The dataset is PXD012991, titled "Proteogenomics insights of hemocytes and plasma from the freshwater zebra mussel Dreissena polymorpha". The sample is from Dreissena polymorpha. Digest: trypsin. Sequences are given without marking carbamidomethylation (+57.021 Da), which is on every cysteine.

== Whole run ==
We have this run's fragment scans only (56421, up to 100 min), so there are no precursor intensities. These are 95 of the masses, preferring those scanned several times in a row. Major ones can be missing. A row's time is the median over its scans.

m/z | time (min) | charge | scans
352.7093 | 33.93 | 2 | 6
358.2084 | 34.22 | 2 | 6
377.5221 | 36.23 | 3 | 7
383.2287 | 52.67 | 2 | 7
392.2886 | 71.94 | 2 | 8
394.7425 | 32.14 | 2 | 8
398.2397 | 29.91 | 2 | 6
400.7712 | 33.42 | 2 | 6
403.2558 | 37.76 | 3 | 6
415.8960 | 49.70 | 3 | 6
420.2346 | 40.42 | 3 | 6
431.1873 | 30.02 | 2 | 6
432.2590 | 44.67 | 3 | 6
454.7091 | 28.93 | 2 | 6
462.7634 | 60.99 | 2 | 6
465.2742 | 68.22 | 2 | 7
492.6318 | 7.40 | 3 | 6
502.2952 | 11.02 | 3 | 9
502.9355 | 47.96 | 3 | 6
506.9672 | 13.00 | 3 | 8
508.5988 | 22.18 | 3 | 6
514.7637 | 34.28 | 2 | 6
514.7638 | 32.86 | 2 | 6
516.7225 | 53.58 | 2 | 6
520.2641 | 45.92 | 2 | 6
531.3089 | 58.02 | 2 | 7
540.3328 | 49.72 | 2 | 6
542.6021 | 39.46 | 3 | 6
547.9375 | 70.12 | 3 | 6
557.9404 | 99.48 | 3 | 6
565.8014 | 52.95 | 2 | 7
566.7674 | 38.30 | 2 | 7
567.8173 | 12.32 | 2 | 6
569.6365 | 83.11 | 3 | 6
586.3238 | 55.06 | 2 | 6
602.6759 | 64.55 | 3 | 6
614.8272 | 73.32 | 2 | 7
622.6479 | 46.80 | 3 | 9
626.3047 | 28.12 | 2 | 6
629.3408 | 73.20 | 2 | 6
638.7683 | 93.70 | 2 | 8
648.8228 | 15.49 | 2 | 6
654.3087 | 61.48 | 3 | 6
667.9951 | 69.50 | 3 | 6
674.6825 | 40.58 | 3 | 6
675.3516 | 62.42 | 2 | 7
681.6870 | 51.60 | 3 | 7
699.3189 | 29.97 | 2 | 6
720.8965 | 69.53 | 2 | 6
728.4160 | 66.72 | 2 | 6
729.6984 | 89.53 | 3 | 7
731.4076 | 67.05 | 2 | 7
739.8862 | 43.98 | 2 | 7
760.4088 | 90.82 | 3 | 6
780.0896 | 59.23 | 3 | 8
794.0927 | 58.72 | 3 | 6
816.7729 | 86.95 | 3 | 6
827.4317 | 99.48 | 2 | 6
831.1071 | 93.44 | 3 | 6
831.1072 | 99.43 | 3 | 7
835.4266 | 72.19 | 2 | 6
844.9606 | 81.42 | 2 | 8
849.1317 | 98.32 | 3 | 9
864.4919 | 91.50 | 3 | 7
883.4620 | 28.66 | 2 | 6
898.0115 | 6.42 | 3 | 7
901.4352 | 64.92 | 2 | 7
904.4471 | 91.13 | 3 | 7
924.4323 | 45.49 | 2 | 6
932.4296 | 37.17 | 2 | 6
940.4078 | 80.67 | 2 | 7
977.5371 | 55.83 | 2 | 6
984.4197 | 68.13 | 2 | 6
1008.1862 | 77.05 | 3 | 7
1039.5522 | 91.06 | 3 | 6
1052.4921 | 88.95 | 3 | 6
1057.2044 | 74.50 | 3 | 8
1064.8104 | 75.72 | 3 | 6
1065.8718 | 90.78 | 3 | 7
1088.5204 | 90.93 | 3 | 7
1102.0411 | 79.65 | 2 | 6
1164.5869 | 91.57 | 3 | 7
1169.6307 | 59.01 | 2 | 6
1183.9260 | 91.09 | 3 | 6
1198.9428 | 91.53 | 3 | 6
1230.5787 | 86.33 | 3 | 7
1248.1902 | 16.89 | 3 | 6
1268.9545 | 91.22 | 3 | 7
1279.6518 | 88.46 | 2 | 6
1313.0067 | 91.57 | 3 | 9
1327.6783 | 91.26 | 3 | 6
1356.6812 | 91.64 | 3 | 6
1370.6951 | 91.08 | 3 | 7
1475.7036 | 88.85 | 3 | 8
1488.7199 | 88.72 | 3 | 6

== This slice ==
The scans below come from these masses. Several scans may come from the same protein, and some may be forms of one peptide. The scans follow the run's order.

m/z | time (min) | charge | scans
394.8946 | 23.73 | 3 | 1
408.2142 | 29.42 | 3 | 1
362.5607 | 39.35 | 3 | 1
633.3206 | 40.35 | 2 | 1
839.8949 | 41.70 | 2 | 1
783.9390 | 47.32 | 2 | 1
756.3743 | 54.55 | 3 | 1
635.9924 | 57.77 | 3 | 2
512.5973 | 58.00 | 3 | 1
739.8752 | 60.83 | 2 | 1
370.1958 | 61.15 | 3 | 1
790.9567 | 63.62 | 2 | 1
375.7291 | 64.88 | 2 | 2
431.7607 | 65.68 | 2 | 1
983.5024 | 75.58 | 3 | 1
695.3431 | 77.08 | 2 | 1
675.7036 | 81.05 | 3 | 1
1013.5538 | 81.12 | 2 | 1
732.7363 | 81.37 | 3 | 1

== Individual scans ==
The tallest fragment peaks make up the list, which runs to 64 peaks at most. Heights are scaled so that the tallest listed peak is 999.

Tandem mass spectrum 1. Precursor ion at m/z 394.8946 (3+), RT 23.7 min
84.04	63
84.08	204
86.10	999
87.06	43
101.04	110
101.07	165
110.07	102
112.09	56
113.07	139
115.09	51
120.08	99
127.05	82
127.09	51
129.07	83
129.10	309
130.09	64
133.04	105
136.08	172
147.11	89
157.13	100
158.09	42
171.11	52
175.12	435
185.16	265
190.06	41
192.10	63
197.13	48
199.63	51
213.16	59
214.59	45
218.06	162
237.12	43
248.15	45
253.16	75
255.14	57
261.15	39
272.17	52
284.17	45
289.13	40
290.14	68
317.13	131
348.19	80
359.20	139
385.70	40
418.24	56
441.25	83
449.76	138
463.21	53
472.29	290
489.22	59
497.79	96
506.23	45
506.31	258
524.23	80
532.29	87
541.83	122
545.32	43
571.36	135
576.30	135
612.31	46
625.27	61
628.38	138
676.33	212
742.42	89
Annotated peaks: 84.08 (K-NH3 immonium), 86.10 (L/I immonium), 87.06 (N immonium), 101.04 (b1+), 112.09 (R-NH3 immonium), 158.09 (y1-NH3+), 175.12 (y1+), 290.14 (y2+), 418.24 (y3+), 441.25 (b4+), 449.76 (y7++), 497.79 (y8-NH3++), 506.31 (y8++), 532.29 (y4+), 541.83 (y9++), 742.42 (y6+)
First choice: (+43.01)-GAIRPLNKDR
Match probability: 85%
Lower-ranked matches: nothing close
From: 60S ribosomal protein L32 (DPMN_000925, A0A9D4MJ77)

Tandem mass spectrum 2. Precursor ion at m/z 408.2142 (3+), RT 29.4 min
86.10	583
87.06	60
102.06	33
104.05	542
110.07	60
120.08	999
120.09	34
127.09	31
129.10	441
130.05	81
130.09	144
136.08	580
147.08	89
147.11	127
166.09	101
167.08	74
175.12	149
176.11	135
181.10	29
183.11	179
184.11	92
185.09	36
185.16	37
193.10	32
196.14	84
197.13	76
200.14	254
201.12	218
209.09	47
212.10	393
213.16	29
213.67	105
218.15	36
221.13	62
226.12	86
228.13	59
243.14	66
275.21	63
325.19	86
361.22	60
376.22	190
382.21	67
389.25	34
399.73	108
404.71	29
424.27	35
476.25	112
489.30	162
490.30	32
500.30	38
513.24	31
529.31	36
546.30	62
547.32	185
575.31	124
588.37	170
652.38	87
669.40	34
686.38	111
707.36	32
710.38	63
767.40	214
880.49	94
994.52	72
Annotated peaks: 86.10 (L/I immonium), 87.06 (N immonium), 104.05 (M immonium), 129.10 (y1-H2O+), 130.09 (y1-NH3+), 136.08 (Y immonium), 147.11 (y1+), 275.21 (y2+), 325.19 (internal PNI), 382.21 (internal PNIG), 389.25 (y3+), 490.30 (y4+), 513.24 (b5+), 529.31 (y5-H2O+), 546.30 (y10++), 547.32 (y5+), 710.38 (y6+), 767.40 (y7+), 880.49 (y8+), 994.52 (y9+)
First choice: MPNIGYGTNKK
Match probability: 99%
Lower-ranked matches: nothing close
From: 60S ribosomal protein L32 (DPMN_000925, A0A9D4MJ77)

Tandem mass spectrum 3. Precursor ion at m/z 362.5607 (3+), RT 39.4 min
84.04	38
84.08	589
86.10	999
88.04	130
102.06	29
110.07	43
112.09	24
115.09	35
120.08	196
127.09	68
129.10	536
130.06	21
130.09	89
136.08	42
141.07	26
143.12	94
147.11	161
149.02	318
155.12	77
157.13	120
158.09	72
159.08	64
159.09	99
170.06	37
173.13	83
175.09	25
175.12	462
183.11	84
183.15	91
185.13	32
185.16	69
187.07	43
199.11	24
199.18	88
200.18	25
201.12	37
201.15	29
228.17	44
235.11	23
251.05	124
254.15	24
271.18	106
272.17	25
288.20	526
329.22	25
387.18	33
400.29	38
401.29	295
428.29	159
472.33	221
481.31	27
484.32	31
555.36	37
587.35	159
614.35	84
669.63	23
Annotated peaks: 84.08 (K-NH3 immonium), 86.10 (L/I immonium), 88.04 (D immonium), 112.09 (R-NH3 immonium), 157.13 (internal AI-CO), 158.09 (y1-NH3+), 159.08 (internal AD-CO), 173.13 (internal VT-CO), 175.12 (y1+), 183.11 (internal VT-H2O), 185.13 (internal AI), 187.07 (internal AD), 200.18 (a2+), 201.12 (internal VT), 201.15 (y3++), 228.17 (b2+), 271.18 (y2-NH3+), 288.20 (y2+), 329.22 (b3+), 387.18 (internal TVAD), 400.29 (a4+), 401.29 (y3+), 428.29 (b4+), 472.33 (y4+), 481.31 (b5-H2O+), 587.35 (y5+), 614.35 (b6+)
First choice: KVTVADAIIR
Match probability: 99%
Lower-ranked matches: nothing close
From: Interferon-related developmental regulator 1 (DPMN_120427, A0A9D4JQ51)

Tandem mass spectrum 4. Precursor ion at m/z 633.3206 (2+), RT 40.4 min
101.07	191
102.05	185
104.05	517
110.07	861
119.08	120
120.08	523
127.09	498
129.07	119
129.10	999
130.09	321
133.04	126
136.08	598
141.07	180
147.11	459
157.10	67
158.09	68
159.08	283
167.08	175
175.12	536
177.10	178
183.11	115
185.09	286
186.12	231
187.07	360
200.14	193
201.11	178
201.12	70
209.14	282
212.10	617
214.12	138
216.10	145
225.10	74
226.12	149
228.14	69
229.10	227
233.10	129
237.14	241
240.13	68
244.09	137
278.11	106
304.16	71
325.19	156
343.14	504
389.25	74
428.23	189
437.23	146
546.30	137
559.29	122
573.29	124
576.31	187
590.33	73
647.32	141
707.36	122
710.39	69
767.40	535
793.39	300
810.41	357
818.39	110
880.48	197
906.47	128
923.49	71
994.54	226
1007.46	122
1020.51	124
Annotated peaks: 104.05 (M immonium), 129.10 (y1-H2O+), 130.09 (y1-NH3+), 136.08 (Y immonium), 147.11 (y1+), 201.11 (a2+), 229.10 (b2+), 278.11 (internal GYG), 325.19 (internal PNI), 343.14 (b3+), 559.29 (y10-NH3++), 573.29 (y5-NH3+), 590.33 (y5+), 793.39 (y7-NH3+), 810.41 (y7+), 906.47 (y8-NH3+), 923.49 (y8+), 1020.51 (y9-NH3+)
First choice: MPNIGYGTNK(+43.01)K
Match probability: 45%
Lower-ranked matches: (+43.01)-MPNIGYGTNKK [10%]
From: 60S ribosomal protein L32 (DPMN_000925, A0A9D4MJ77), if the peptide is right

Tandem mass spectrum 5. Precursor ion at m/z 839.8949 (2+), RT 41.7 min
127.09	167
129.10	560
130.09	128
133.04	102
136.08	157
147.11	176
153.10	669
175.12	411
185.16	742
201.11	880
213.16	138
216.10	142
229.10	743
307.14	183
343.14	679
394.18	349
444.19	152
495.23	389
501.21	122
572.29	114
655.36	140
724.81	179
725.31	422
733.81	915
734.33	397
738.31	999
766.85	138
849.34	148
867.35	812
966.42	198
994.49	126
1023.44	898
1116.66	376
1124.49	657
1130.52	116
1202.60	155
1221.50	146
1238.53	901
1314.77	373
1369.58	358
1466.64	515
Annotated peaks: 129.10 (y1-H2O+), 130.09 (y1-NH3+), 133.04 (C(cam) immonium), 147.11 (y1+), 185.16 (a2+), 201.11 (internal PM-CO), 213.16 (b2+), 216.10 (internal NT), 229.10 (internal PM), 307.14 (y2+), 343.14 (internal PMN), 394.18 (y3+), 444.19 (internal PMNT), 495.23 (y4+), 501.21 (internal PMNTG), 724.81 (y14-H2O++), 725.31 (y14-NH3++), 733.81 (y14++), 738.31 (y7+), 849.34 (y8-H2O+), 867.35 (y8+), 966.42 (y9+), 1023.44 (y10+), 1124.49 (y11+), 1221.50 (y12-NH3+), 1238.53 (y12+), 1369.58 (y13+), 1466.64 (y14+)
First choice: VLPMNTGVEGGETSCK
Match probability: 99%
Lower-ranked matches: nothing close
From: Ornithine aminotransferase (DPMN_067559, A0A9D3YVH1)

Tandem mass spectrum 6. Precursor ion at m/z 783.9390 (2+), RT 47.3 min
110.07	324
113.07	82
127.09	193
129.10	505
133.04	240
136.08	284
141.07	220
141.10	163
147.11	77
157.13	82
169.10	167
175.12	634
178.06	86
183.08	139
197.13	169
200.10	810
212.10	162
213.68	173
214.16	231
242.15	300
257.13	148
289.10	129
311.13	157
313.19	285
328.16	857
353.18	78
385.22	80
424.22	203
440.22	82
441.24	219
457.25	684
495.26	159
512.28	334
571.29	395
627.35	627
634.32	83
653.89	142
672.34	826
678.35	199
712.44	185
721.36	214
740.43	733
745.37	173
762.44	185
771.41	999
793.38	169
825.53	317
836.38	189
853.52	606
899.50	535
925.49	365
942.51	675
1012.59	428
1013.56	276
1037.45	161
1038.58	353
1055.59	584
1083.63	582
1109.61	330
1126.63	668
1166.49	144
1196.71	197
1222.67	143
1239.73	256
Annotated peaks: 175.12 (y1+), 183.08 (b2-NH3+), 200.10 (b2+), 212.10 (internal NP), 214.16 (internal QL-CO), 242.15 (internal QL), 257.13 (internal QQ), 311.13 (b3-NH3+), 313.19 (internal QLA), 328.16 (b3+), 424.22 (b4-NH3+), 440.22 (y4-NH3+), 441.24 (b4+), 457.25 (y4+), 495.26 (b5-NH3+), 512.28 (b5+), 571.29 (y5+), 672.34 (y6+), 771.41 (y7+), 925.49 (y8-NH3+), 942.51 (y8+), 1055.59 (y9+), 1109.61 (y10-NH3+), 1126.63 (y10+)
First choice: AQQLAIK(+43.01)VTNPNAR
Match probability: 90%
Lower-ranked matches: nothing close
From: 60S ribosomal protein L32 (DPMN_000925, A0A9D4MJ77)

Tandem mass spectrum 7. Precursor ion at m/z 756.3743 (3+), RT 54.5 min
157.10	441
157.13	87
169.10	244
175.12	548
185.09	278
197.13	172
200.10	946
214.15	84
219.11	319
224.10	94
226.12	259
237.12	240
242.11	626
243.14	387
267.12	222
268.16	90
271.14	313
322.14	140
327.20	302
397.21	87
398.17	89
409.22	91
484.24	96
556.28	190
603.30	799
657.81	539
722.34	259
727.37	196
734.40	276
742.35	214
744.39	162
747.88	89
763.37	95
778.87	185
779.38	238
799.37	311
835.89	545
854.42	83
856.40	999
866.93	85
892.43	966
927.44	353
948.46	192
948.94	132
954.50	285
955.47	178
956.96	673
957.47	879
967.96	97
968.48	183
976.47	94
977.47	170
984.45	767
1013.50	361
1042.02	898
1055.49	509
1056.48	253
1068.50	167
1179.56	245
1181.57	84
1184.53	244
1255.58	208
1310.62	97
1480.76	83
Annotated peaks: 157.10 (a2+), 175.12 (y1+), 185.09 (b2+), 224.10 (b3-H2O+), 242.11 (b3+), 268.16 (internal PGL), 397.21 (internal PGLE), 484.24 (b5+), 603.30 (y5+), 657.81 (y11++), 722.34 (y12++), 778.87 (y13++), 779.38 (y13++ M+1), 835.89 (y14++), 892.43 (y15++), 956.96 (y16++), 957.47 (y16++ M+1), 1013.50 (y17++), 1042.02 (y18++)
First choice: SPGLELNLEPVRDEDAGHYR
Match probability: 99%
Lower-ranked matches: nothing close
From: Uncharacterized protein (DPMN_193791, A0A9D3Y3Z6)

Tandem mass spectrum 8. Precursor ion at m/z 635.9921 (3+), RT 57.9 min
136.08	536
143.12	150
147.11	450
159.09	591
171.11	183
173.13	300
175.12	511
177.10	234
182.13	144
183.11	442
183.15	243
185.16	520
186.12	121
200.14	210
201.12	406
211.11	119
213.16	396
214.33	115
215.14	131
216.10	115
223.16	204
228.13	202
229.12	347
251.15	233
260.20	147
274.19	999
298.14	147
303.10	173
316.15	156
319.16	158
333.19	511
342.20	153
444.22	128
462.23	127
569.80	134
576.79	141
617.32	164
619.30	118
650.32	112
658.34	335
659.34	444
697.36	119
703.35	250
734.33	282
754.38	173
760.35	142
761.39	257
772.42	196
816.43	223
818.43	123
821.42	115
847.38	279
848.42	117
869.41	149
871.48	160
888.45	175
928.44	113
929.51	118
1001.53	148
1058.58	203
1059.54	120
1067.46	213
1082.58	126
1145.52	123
Annotated peaks: 136.08 (Y immonium), 147.11 (y1+), 200.14 (a2+), 201.12 (y2-NH3+), 211.11 (b2-NH3+), 228.13 (b2+), 569.80 (y10++), 619.30 (b5+), 888.45 (y8+), 1001.53 (y9+)
First choice: QVEVYFHLLDRDGNAK with an M+2 precursor
Match probability: 50%
Lower-ranked matches: Q(+0.98)VEVYFHLLDRDGNAK with an M+1 precursor [15%]
From: EF-hand domain-containing protein (DPMN_091433, A0A9D4R0Q2), if the peptide is right

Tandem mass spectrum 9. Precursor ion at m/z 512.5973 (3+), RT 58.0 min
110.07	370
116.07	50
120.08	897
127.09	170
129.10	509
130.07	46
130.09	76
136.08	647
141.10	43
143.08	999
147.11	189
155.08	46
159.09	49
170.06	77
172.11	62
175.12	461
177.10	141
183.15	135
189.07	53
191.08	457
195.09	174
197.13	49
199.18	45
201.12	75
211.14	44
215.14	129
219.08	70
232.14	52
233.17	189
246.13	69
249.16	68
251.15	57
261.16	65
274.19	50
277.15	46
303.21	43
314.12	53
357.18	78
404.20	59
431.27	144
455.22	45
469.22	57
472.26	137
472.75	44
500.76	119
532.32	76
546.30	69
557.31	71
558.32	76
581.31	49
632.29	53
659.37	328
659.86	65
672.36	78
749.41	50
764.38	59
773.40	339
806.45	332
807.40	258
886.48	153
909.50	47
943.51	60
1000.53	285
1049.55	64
Annotated peaks: 110.07 (H immonium), 120.08 (F immonium), 175.12 (y1+), 191.08 (a2+), 219.08 (b2+), 303.21 (y2+), 357.18 (internal LDQ), 431.27 (y3+), 472.26 (y7++), 500.76 (y8++), 546.30 (y4+), 557.31 (y9++), 659.37 (y5+), 806.45 (y6+), 943.51 (y7+), 1000.53 (y8+)
First choice: SMGFIGHFLDQKR
Match probability: 99%
Lower-ranked matches: nothing close
From: Uncharacterized protein (DPMN_130223, A0A9D4H688)

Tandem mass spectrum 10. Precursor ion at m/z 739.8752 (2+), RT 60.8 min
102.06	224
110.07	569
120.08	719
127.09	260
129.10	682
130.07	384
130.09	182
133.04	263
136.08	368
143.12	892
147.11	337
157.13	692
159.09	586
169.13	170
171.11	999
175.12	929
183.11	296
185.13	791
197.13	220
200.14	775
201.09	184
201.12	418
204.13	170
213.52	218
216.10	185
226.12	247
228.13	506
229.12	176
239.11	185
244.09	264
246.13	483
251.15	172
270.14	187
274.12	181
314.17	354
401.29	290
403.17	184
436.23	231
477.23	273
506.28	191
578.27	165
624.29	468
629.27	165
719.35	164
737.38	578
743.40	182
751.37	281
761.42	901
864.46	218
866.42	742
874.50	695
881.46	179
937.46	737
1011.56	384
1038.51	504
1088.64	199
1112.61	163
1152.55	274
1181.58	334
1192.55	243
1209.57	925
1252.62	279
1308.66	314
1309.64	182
Annotated peaks: 102.06 (E immonium), 120.08 (F immonium), 133.04 (C(cam) immonium), 143.12 (a2+), 171.11 (b2+), 175.12 (y1+), 314.17 (internal AEL), 477.23 (y4+), 624.29 (y5+), 737.38 (y6+), 866.42 (y7+), 937.46 (y8+), 1038.51 (y9+), 1152.55 (y10+), 1192.55 (y11-NH3+), 1209.57 (y11+)
First choice: AVVGNTAELFCAAR
Match probability: 99%
Lower-ranked matches: nothing close
From: Uncharacterized protein (DPMN_193791, A0A9D3Y3Z6)

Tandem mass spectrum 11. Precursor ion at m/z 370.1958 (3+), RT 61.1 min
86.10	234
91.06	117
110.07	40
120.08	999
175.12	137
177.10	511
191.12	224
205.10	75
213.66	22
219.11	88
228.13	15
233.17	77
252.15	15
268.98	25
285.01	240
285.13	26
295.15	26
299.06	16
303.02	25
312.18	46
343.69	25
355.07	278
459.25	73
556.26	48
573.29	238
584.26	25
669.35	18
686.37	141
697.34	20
Annotated peaks: 86.10 (L/I immonium), 110.07 (H immonium), 120.08 (F immonium), 175.12 (y1+), 177.10 (a2+), 191.12 (internal FA-CO), 205.10 (b2+), 219.11 (internal FA), 228.13 (internal IN), 295.15 (y2-NH3+), 312.18 (y2+), 343.69 (y5++), 459.25 (y3+), 556.26 (y4-NH3+), 573.29 (y4+), 669.35 (y5-NH3+), 686.37 (y5+)
First choice: GFAFINFHR
Match probability: 99%
Lower-ranked matches: nothing close
From: Eukaryotic translation initiation factor 3 subunit G (DPMN_152219, A0A9D4J7Q0)

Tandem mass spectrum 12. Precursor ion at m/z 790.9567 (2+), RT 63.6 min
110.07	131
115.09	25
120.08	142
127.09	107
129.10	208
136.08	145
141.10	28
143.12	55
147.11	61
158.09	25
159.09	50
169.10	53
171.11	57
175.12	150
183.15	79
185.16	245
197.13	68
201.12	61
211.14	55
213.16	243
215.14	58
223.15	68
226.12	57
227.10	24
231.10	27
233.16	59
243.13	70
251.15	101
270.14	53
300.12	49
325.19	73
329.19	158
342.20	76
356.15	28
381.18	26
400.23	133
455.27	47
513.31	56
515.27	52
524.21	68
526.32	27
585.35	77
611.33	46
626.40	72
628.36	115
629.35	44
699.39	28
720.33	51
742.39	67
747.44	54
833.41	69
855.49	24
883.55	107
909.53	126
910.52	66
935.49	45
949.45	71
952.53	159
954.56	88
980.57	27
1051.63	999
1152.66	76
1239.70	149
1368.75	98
Annotated peaks: 141.10 (internal PA-CO), 158.09 (y1-NH3+), 169.10 (internal PA), 175.12 (y1+), 185.16 (a2+), 201.12 (internal TV), 213.16 (b2+), 215.14 (internal LE-CO), 226.12 (internal PAG), 243.13 (internal LE), 270.14 (internal TPA), 329.19 (y3+), 342.20 (b3+), 400.23 (y4+), 513.31 (y5+), 526.32 (y11++), 626.40 (y6+), 883.55 (y9+), 954.56 (y10+), 1051.63 (y11+), 1152.66 (y12+), 1239.70 (y13+), 1368.75 (y14+)
First choice: VLESTPAGTVLLAPGR
Match probability: 99%
Lower-ranked matches: nothing close
From: EMC1 first beta-propeller domain-containing protein (DPMN_125826, A0A9D4JXJ8)

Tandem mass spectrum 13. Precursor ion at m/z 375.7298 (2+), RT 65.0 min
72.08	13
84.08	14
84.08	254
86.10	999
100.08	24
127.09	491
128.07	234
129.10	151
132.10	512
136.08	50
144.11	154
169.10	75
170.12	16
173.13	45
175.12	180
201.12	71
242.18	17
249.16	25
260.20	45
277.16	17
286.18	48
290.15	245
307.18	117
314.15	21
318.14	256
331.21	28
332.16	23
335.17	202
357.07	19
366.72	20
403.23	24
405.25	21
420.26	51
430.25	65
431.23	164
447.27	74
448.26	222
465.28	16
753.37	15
Annotated peaks: -
First choice: none found

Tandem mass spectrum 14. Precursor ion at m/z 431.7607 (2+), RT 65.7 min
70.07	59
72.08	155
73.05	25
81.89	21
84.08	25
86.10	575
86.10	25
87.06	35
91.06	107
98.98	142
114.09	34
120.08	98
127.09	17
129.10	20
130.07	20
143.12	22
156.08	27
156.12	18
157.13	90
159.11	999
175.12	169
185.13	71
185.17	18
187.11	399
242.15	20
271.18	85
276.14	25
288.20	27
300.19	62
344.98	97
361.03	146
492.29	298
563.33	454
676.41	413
Annotated peaks: 72.08 (V immonium), 86.10 (L/I immonium), 120.08 (F immonium), 157.13 (internal LA-CO), 159.11 (a2+), 175.12 (y1+), 185.13 (internal LA), 187.11 (b2+), 242.15 (internal LAG), 271.18 (y2-NH3+), 276.14 (internal AGF), 288.20 (y2+), 300.19 (b3+), 492.29 (y4+), 563.33 (y5+), 676.41 (y6+)
First choice: SVLAGFLR
Match probability: 98%
Lower-ranked matches: nothing close
From: EMC1 first beta-propeller domain-containing protein (DPMN_125826, A0A9D4JXJ8)

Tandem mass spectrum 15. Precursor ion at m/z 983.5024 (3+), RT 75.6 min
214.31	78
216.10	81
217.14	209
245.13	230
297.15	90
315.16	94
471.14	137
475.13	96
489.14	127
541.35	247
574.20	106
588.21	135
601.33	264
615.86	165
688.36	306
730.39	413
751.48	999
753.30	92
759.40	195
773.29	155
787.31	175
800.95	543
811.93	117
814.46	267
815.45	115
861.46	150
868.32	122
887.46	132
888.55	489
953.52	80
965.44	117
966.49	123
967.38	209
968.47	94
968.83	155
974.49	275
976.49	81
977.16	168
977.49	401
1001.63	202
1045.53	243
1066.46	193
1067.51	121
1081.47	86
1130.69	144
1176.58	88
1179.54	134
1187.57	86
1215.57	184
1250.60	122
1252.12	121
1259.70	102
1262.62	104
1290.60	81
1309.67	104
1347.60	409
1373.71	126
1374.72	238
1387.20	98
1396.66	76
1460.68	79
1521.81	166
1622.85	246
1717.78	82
Annotated peaks: 297.15 (b3-H2O+), 315.16 (b3+), 615.86 (y10++), 800.95 (y13++), 814.46 (y7+), 953.52 (y8-NH3+), 966.49 (y16++), 977.16 (p-H2O+++), 977.49 (p-NH3+++), 1067.51 (b18++), 1252.12 (y21-NH3++), 1347.60 (b12+), 1387.20 (b24++), 1460.68 (b13+), 1717.78 (b15+)
First choice: VTNLSEDTRESDLQELFRPFGPIQR with an M+1 precursor
Match probability: 90%
Lower-ranked matches: nothing close
From: Eukaryotic translation initiation factor 3 subunit G (DPMN_152219, A0A9D4J7Q0)

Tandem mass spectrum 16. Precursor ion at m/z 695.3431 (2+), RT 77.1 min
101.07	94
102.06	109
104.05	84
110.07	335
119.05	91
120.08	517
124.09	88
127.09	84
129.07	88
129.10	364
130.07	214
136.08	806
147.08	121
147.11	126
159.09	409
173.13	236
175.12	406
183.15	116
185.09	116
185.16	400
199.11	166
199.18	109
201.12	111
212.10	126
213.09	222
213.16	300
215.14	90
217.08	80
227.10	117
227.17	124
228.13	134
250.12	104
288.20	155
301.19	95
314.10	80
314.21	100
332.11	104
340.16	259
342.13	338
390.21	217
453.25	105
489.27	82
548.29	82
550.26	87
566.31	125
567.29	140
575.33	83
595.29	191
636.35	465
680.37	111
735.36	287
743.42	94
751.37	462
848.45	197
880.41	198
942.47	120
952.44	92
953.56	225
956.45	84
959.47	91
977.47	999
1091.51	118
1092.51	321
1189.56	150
Annotated peaks: 102.06 (E immonium), 159.09 (W immonium), 173.13 (a2+), 175.12 (y1+), 201.12 (b2+), 288.20 (y2+), 342.13 (internal PDE), 575.33 (y4+), 595.29 (y9++), 735.36 (y5+), 848.45 (y6+), 959.47 (y7-H2O+), 1092.51 (y8+), 1189.56 (y9+)
First choice: ISPDELCTWLR
Match probability: 99%
Lower-ranked matches: nothing close
From: EF-hand domain-containing protein (DPMN_091433, A0A9D4R0Q2)

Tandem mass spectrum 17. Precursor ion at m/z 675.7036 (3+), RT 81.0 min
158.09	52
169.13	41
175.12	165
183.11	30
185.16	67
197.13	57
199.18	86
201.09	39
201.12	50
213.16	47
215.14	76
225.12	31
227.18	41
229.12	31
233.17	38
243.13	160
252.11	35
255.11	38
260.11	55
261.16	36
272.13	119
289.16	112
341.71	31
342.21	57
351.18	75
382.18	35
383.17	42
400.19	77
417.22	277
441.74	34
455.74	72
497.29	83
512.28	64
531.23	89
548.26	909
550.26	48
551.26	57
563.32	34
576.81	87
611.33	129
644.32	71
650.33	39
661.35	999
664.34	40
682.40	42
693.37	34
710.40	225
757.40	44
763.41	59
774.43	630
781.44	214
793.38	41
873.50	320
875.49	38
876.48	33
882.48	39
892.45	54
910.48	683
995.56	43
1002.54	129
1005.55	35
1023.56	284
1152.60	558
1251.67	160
Annotated peaks: 158.09 (y1-NH3+), 175.12 (y1+), 185.16 (internal LV-CO), 199.18 (internal LL-CO), 201.09 (internal AE), 201.12 (internal EV-CO), 213.16 (internal LV), 215.14 (internal EL-CO), 225.12 (internal EL-H2O), 227.18 (internal LL), 229.12 (internal EV), 233.17 (a2+), 243.13 (internal EL), 252.11 (internal HN), 260.11 (internal MQ), 261.16 (b2+), 272.13 (y2-NH3+), 289.16 (y2+), 342.21 (internal LEV), 351.18 (internal VHN), 400.19 (y3-NH3+), 417.22 (y3+), 455.74 (b8++), 497.29 (b4+), 512.28 (b9++), 531.23 (y4-NH3+), 548.26 (y4+), 576.81 (b10++), 611.33 (b5+), 644.32 (y5-NH3+), 661.35 (y5+), 693.37 (b6-NH3+), 710.40 (b6+), 757.40 (y6-NH3+), 774.43 (y6+), 781.44 (b7+), 873.50 (y7+), 882.48 (a8+), 910.48 (b8+), 1002.54 (y8+), 1005.55 (b9-H2O+), 1023.56 (b9+), 1152.60 (b10+), 1251.67 (b11+)
First choice: FLVHNVAELEVLLMQNR
Match probability: 99%
Lower-ranked matches: nothing close
From: 60S ribosomal protein L32 (DPMN_000925, A0A9D4MJ77)

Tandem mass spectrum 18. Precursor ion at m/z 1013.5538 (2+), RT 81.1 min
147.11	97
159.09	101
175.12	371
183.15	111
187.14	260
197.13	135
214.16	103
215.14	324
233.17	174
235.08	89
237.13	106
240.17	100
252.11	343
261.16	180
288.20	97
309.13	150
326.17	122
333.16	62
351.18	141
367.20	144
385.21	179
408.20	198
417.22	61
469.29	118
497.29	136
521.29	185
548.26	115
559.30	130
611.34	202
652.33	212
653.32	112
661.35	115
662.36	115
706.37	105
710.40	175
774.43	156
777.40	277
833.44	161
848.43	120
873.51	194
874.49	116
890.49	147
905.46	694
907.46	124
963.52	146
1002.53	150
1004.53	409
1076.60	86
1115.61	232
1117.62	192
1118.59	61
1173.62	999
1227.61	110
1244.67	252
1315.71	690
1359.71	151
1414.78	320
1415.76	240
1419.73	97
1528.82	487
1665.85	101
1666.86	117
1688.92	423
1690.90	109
Annotated peaks: 175.12 (y1+), 233.17 (a2+), 261.16 (b2+), 351.18 (internal VHN), 417.22 (y3+), 469.29 (a4+), 497.29 (b4+), 548.26 (y4+), 611.34 (b5+), 661.35 (y5+), 710.40 (b6+), 774.43 (y6+), 833.44 (y14++), 873.51 (y7+), 1002.53 (y8+), 1004.53 (p-NH3++), 1115.61 (y9+), 1244.67 (y10+), 1315.71 (y11+), 1414.78 (y12+), 1528.82 (y13+), 1665.85 (y14+), 1666.86 (y14+ M+1)
First choice: FLVHNVAELEVLLMQNR with an M+1 precursor
Match probability: 99%
Lower-ranked matches: nothing close
From: 60S ribosomal protein L32 (DPMN_000925, A0A9D4MJ77)

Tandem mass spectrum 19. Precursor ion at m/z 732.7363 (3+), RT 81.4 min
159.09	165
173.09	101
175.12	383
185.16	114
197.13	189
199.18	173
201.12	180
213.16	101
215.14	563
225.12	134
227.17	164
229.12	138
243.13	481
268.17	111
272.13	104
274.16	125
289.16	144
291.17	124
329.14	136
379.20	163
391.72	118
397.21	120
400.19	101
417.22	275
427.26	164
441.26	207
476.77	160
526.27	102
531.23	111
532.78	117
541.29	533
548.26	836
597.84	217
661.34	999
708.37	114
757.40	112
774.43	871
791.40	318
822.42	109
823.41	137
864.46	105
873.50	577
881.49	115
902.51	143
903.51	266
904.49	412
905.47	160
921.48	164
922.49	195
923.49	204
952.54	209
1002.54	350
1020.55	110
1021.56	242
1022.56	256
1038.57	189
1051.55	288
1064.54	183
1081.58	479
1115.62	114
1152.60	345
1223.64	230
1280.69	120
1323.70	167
Annotated peaks: 175.12 (y1+), 185.16 (internal LV-CO), 199.18 (internal LL-CO), 201.12 (internal EV-CO), 213.16 (internal LV), 215.14 (internal EL-CO), 225.12 (internal EL-H2O), 227.17 (internal LL), 229.12 (internal EV), 243.13 (internal EL), 272.13 (y2-NH3+), 289.16 (y2+), 391.72 (b6++), 400.19 (y3-NH3+), 417.22 (y3+), 441.26 (b7++), 476.77 (b8++), 531.23 (y4-NH3+), 532.78 (b9-NH3++), 541.29 (b9++), 548.26 (y4+), 597.84 (b10++), 661.34 (y5+), 757.40 (y6-NH3+), 774.43 (y6+), 864.46 (b7-NH3+), 873.50 (y7+), 881.49 (b7+), 952.54 (b8+), 1002.54 (y8+), 1064.54 (b9-NH3+), 1081.58 (b9+), 1115.62 (y9+), 1323.70 (b11+)
First choice: K(+43.01)FLVHNVAELEVLLMQNR
Match probability: 50%
Lower-ranked matches: (+43.01)-KFLVHNVAELEVLLMQNR [35%]
From: 60S ribosomal protein L32 (DPMN_000925, A0A9D4MJ77)

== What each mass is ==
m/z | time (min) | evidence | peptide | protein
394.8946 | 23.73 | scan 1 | (+43.01)-GAIRPLNKDR | 60S ribosomal protein L32 (A0A9D4MJ77)
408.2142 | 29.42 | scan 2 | MPNIGYGTNKK | 60S ribosomal protein L32 (A0A9D4MJ77)
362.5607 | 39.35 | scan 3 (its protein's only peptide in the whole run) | KVTVADAIIR | Interferon-related developmental regulator 1 (A0A9D4JQ51) (rests on one peptide)
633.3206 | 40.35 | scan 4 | MPNIGYGTNK(+43.01)K (only a guess) | 60S ribosomal protein L32 (A0A9D4MJ77), if the peptide is right
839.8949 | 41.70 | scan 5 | VLPMNTGVEGGETSCK | Ornithine aminotransferase (A0A9D3YVH1)
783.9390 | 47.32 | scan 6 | AQQLAIK(+43.01)VTNPNAR | 60S ribosomal protein L32 (A0A9D4MJ77)
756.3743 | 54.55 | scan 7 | SPGLELNLEPVRDEDAGHYR | Uncharacterized protein (A0A9D3Y3Z6)
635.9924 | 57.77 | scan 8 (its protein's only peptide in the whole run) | QVEVYFHLLDRDGNAK with an M+2 precursor (only a guess) | EF-hand domain-containing protein (A0A9D4R0Q2), if the peptide is right (rests on one peptide)
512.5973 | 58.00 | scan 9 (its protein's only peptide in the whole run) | SMGFIGHFLDQKR | Uncharacterized protein (A0A9D4H688) (rests on one peptide)
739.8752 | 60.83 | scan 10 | AVVGNTAELFCAAR | Uncharacterized protein (A0A9D3Y3Z6)
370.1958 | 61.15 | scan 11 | GFAFINFHR | Eukaryotic translation initiation factor 3 subunit G (A0A9D4J7Q0)
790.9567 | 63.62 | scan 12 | VLESTPAGTVLLAPGR | EMC1 first beta-propeller domain-containing protein (A0A9D4JXJ8)
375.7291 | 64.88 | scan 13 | unassigned | -
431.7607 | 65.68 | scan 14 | SVLAGFLR | EMC1 first beta-propeller domain-containing protein (A0A9D4JXJ8)
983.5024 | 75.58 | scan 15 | VTNLSEDTRESDLQELFRPFGPIQR with an M+1 precursor | Eukaryotic translation initiation factor 3 subunit G (A0A9D4J7Q0)
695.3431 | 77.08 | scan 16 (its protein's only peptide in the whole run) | ISPDELCTWLR | EF-hand domain-containing protein (A0A9D4R0Q2) (rests on one peptide)
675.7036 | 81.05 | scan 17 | FLVHNVAELEVLLMQNR | 60S ribosomal protein L32 (A0A9D4MJ77)
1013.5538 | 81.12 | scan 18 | FLVHNVAELEVLLMQNR with an M+1 precursor | 60S ribosomal protein L32 (A0A9D4MJ77)
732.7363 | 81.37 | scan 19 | K(+43.01)FLVHNVAELEVLLMQNR (site uncertain) | 60S ribosomal protein L32 (A0A9D4MJ77)

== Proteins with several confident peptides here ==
- Scans 1, 2, 6, 17, 18 and 19: 5 peptides of 60S ribosomal protein L32 (DPMN_000925, A0A9D4MJ77). These scans cover residues 2-11, 55-65, 76-93 and 115-128 of its 135 residues. Scan 4 may belong here too.
- Scans 7 and 10: 2 peptides of Uncharacterized protein (DPMN_193791, A0A9D3Y3Z6). These scans cover residues 137-156 and 281-294 of its 674 residues.
- Scans 11 and 15: 2 peptides of Eukaryotic translation initiation factor 3 subunit G (DPMN_152219, A0A9D4J7Q0). These scans cover residues 297-321 and 335-343 of its 375 residues.
- Scans 12 and 14: 2 peptides of EMC1 first beta-propeller domain-containing protein (DPMN_125826, A0A9D4JXJ8). These scans cover residues 197-204 and 599-614 of its 1142 residues.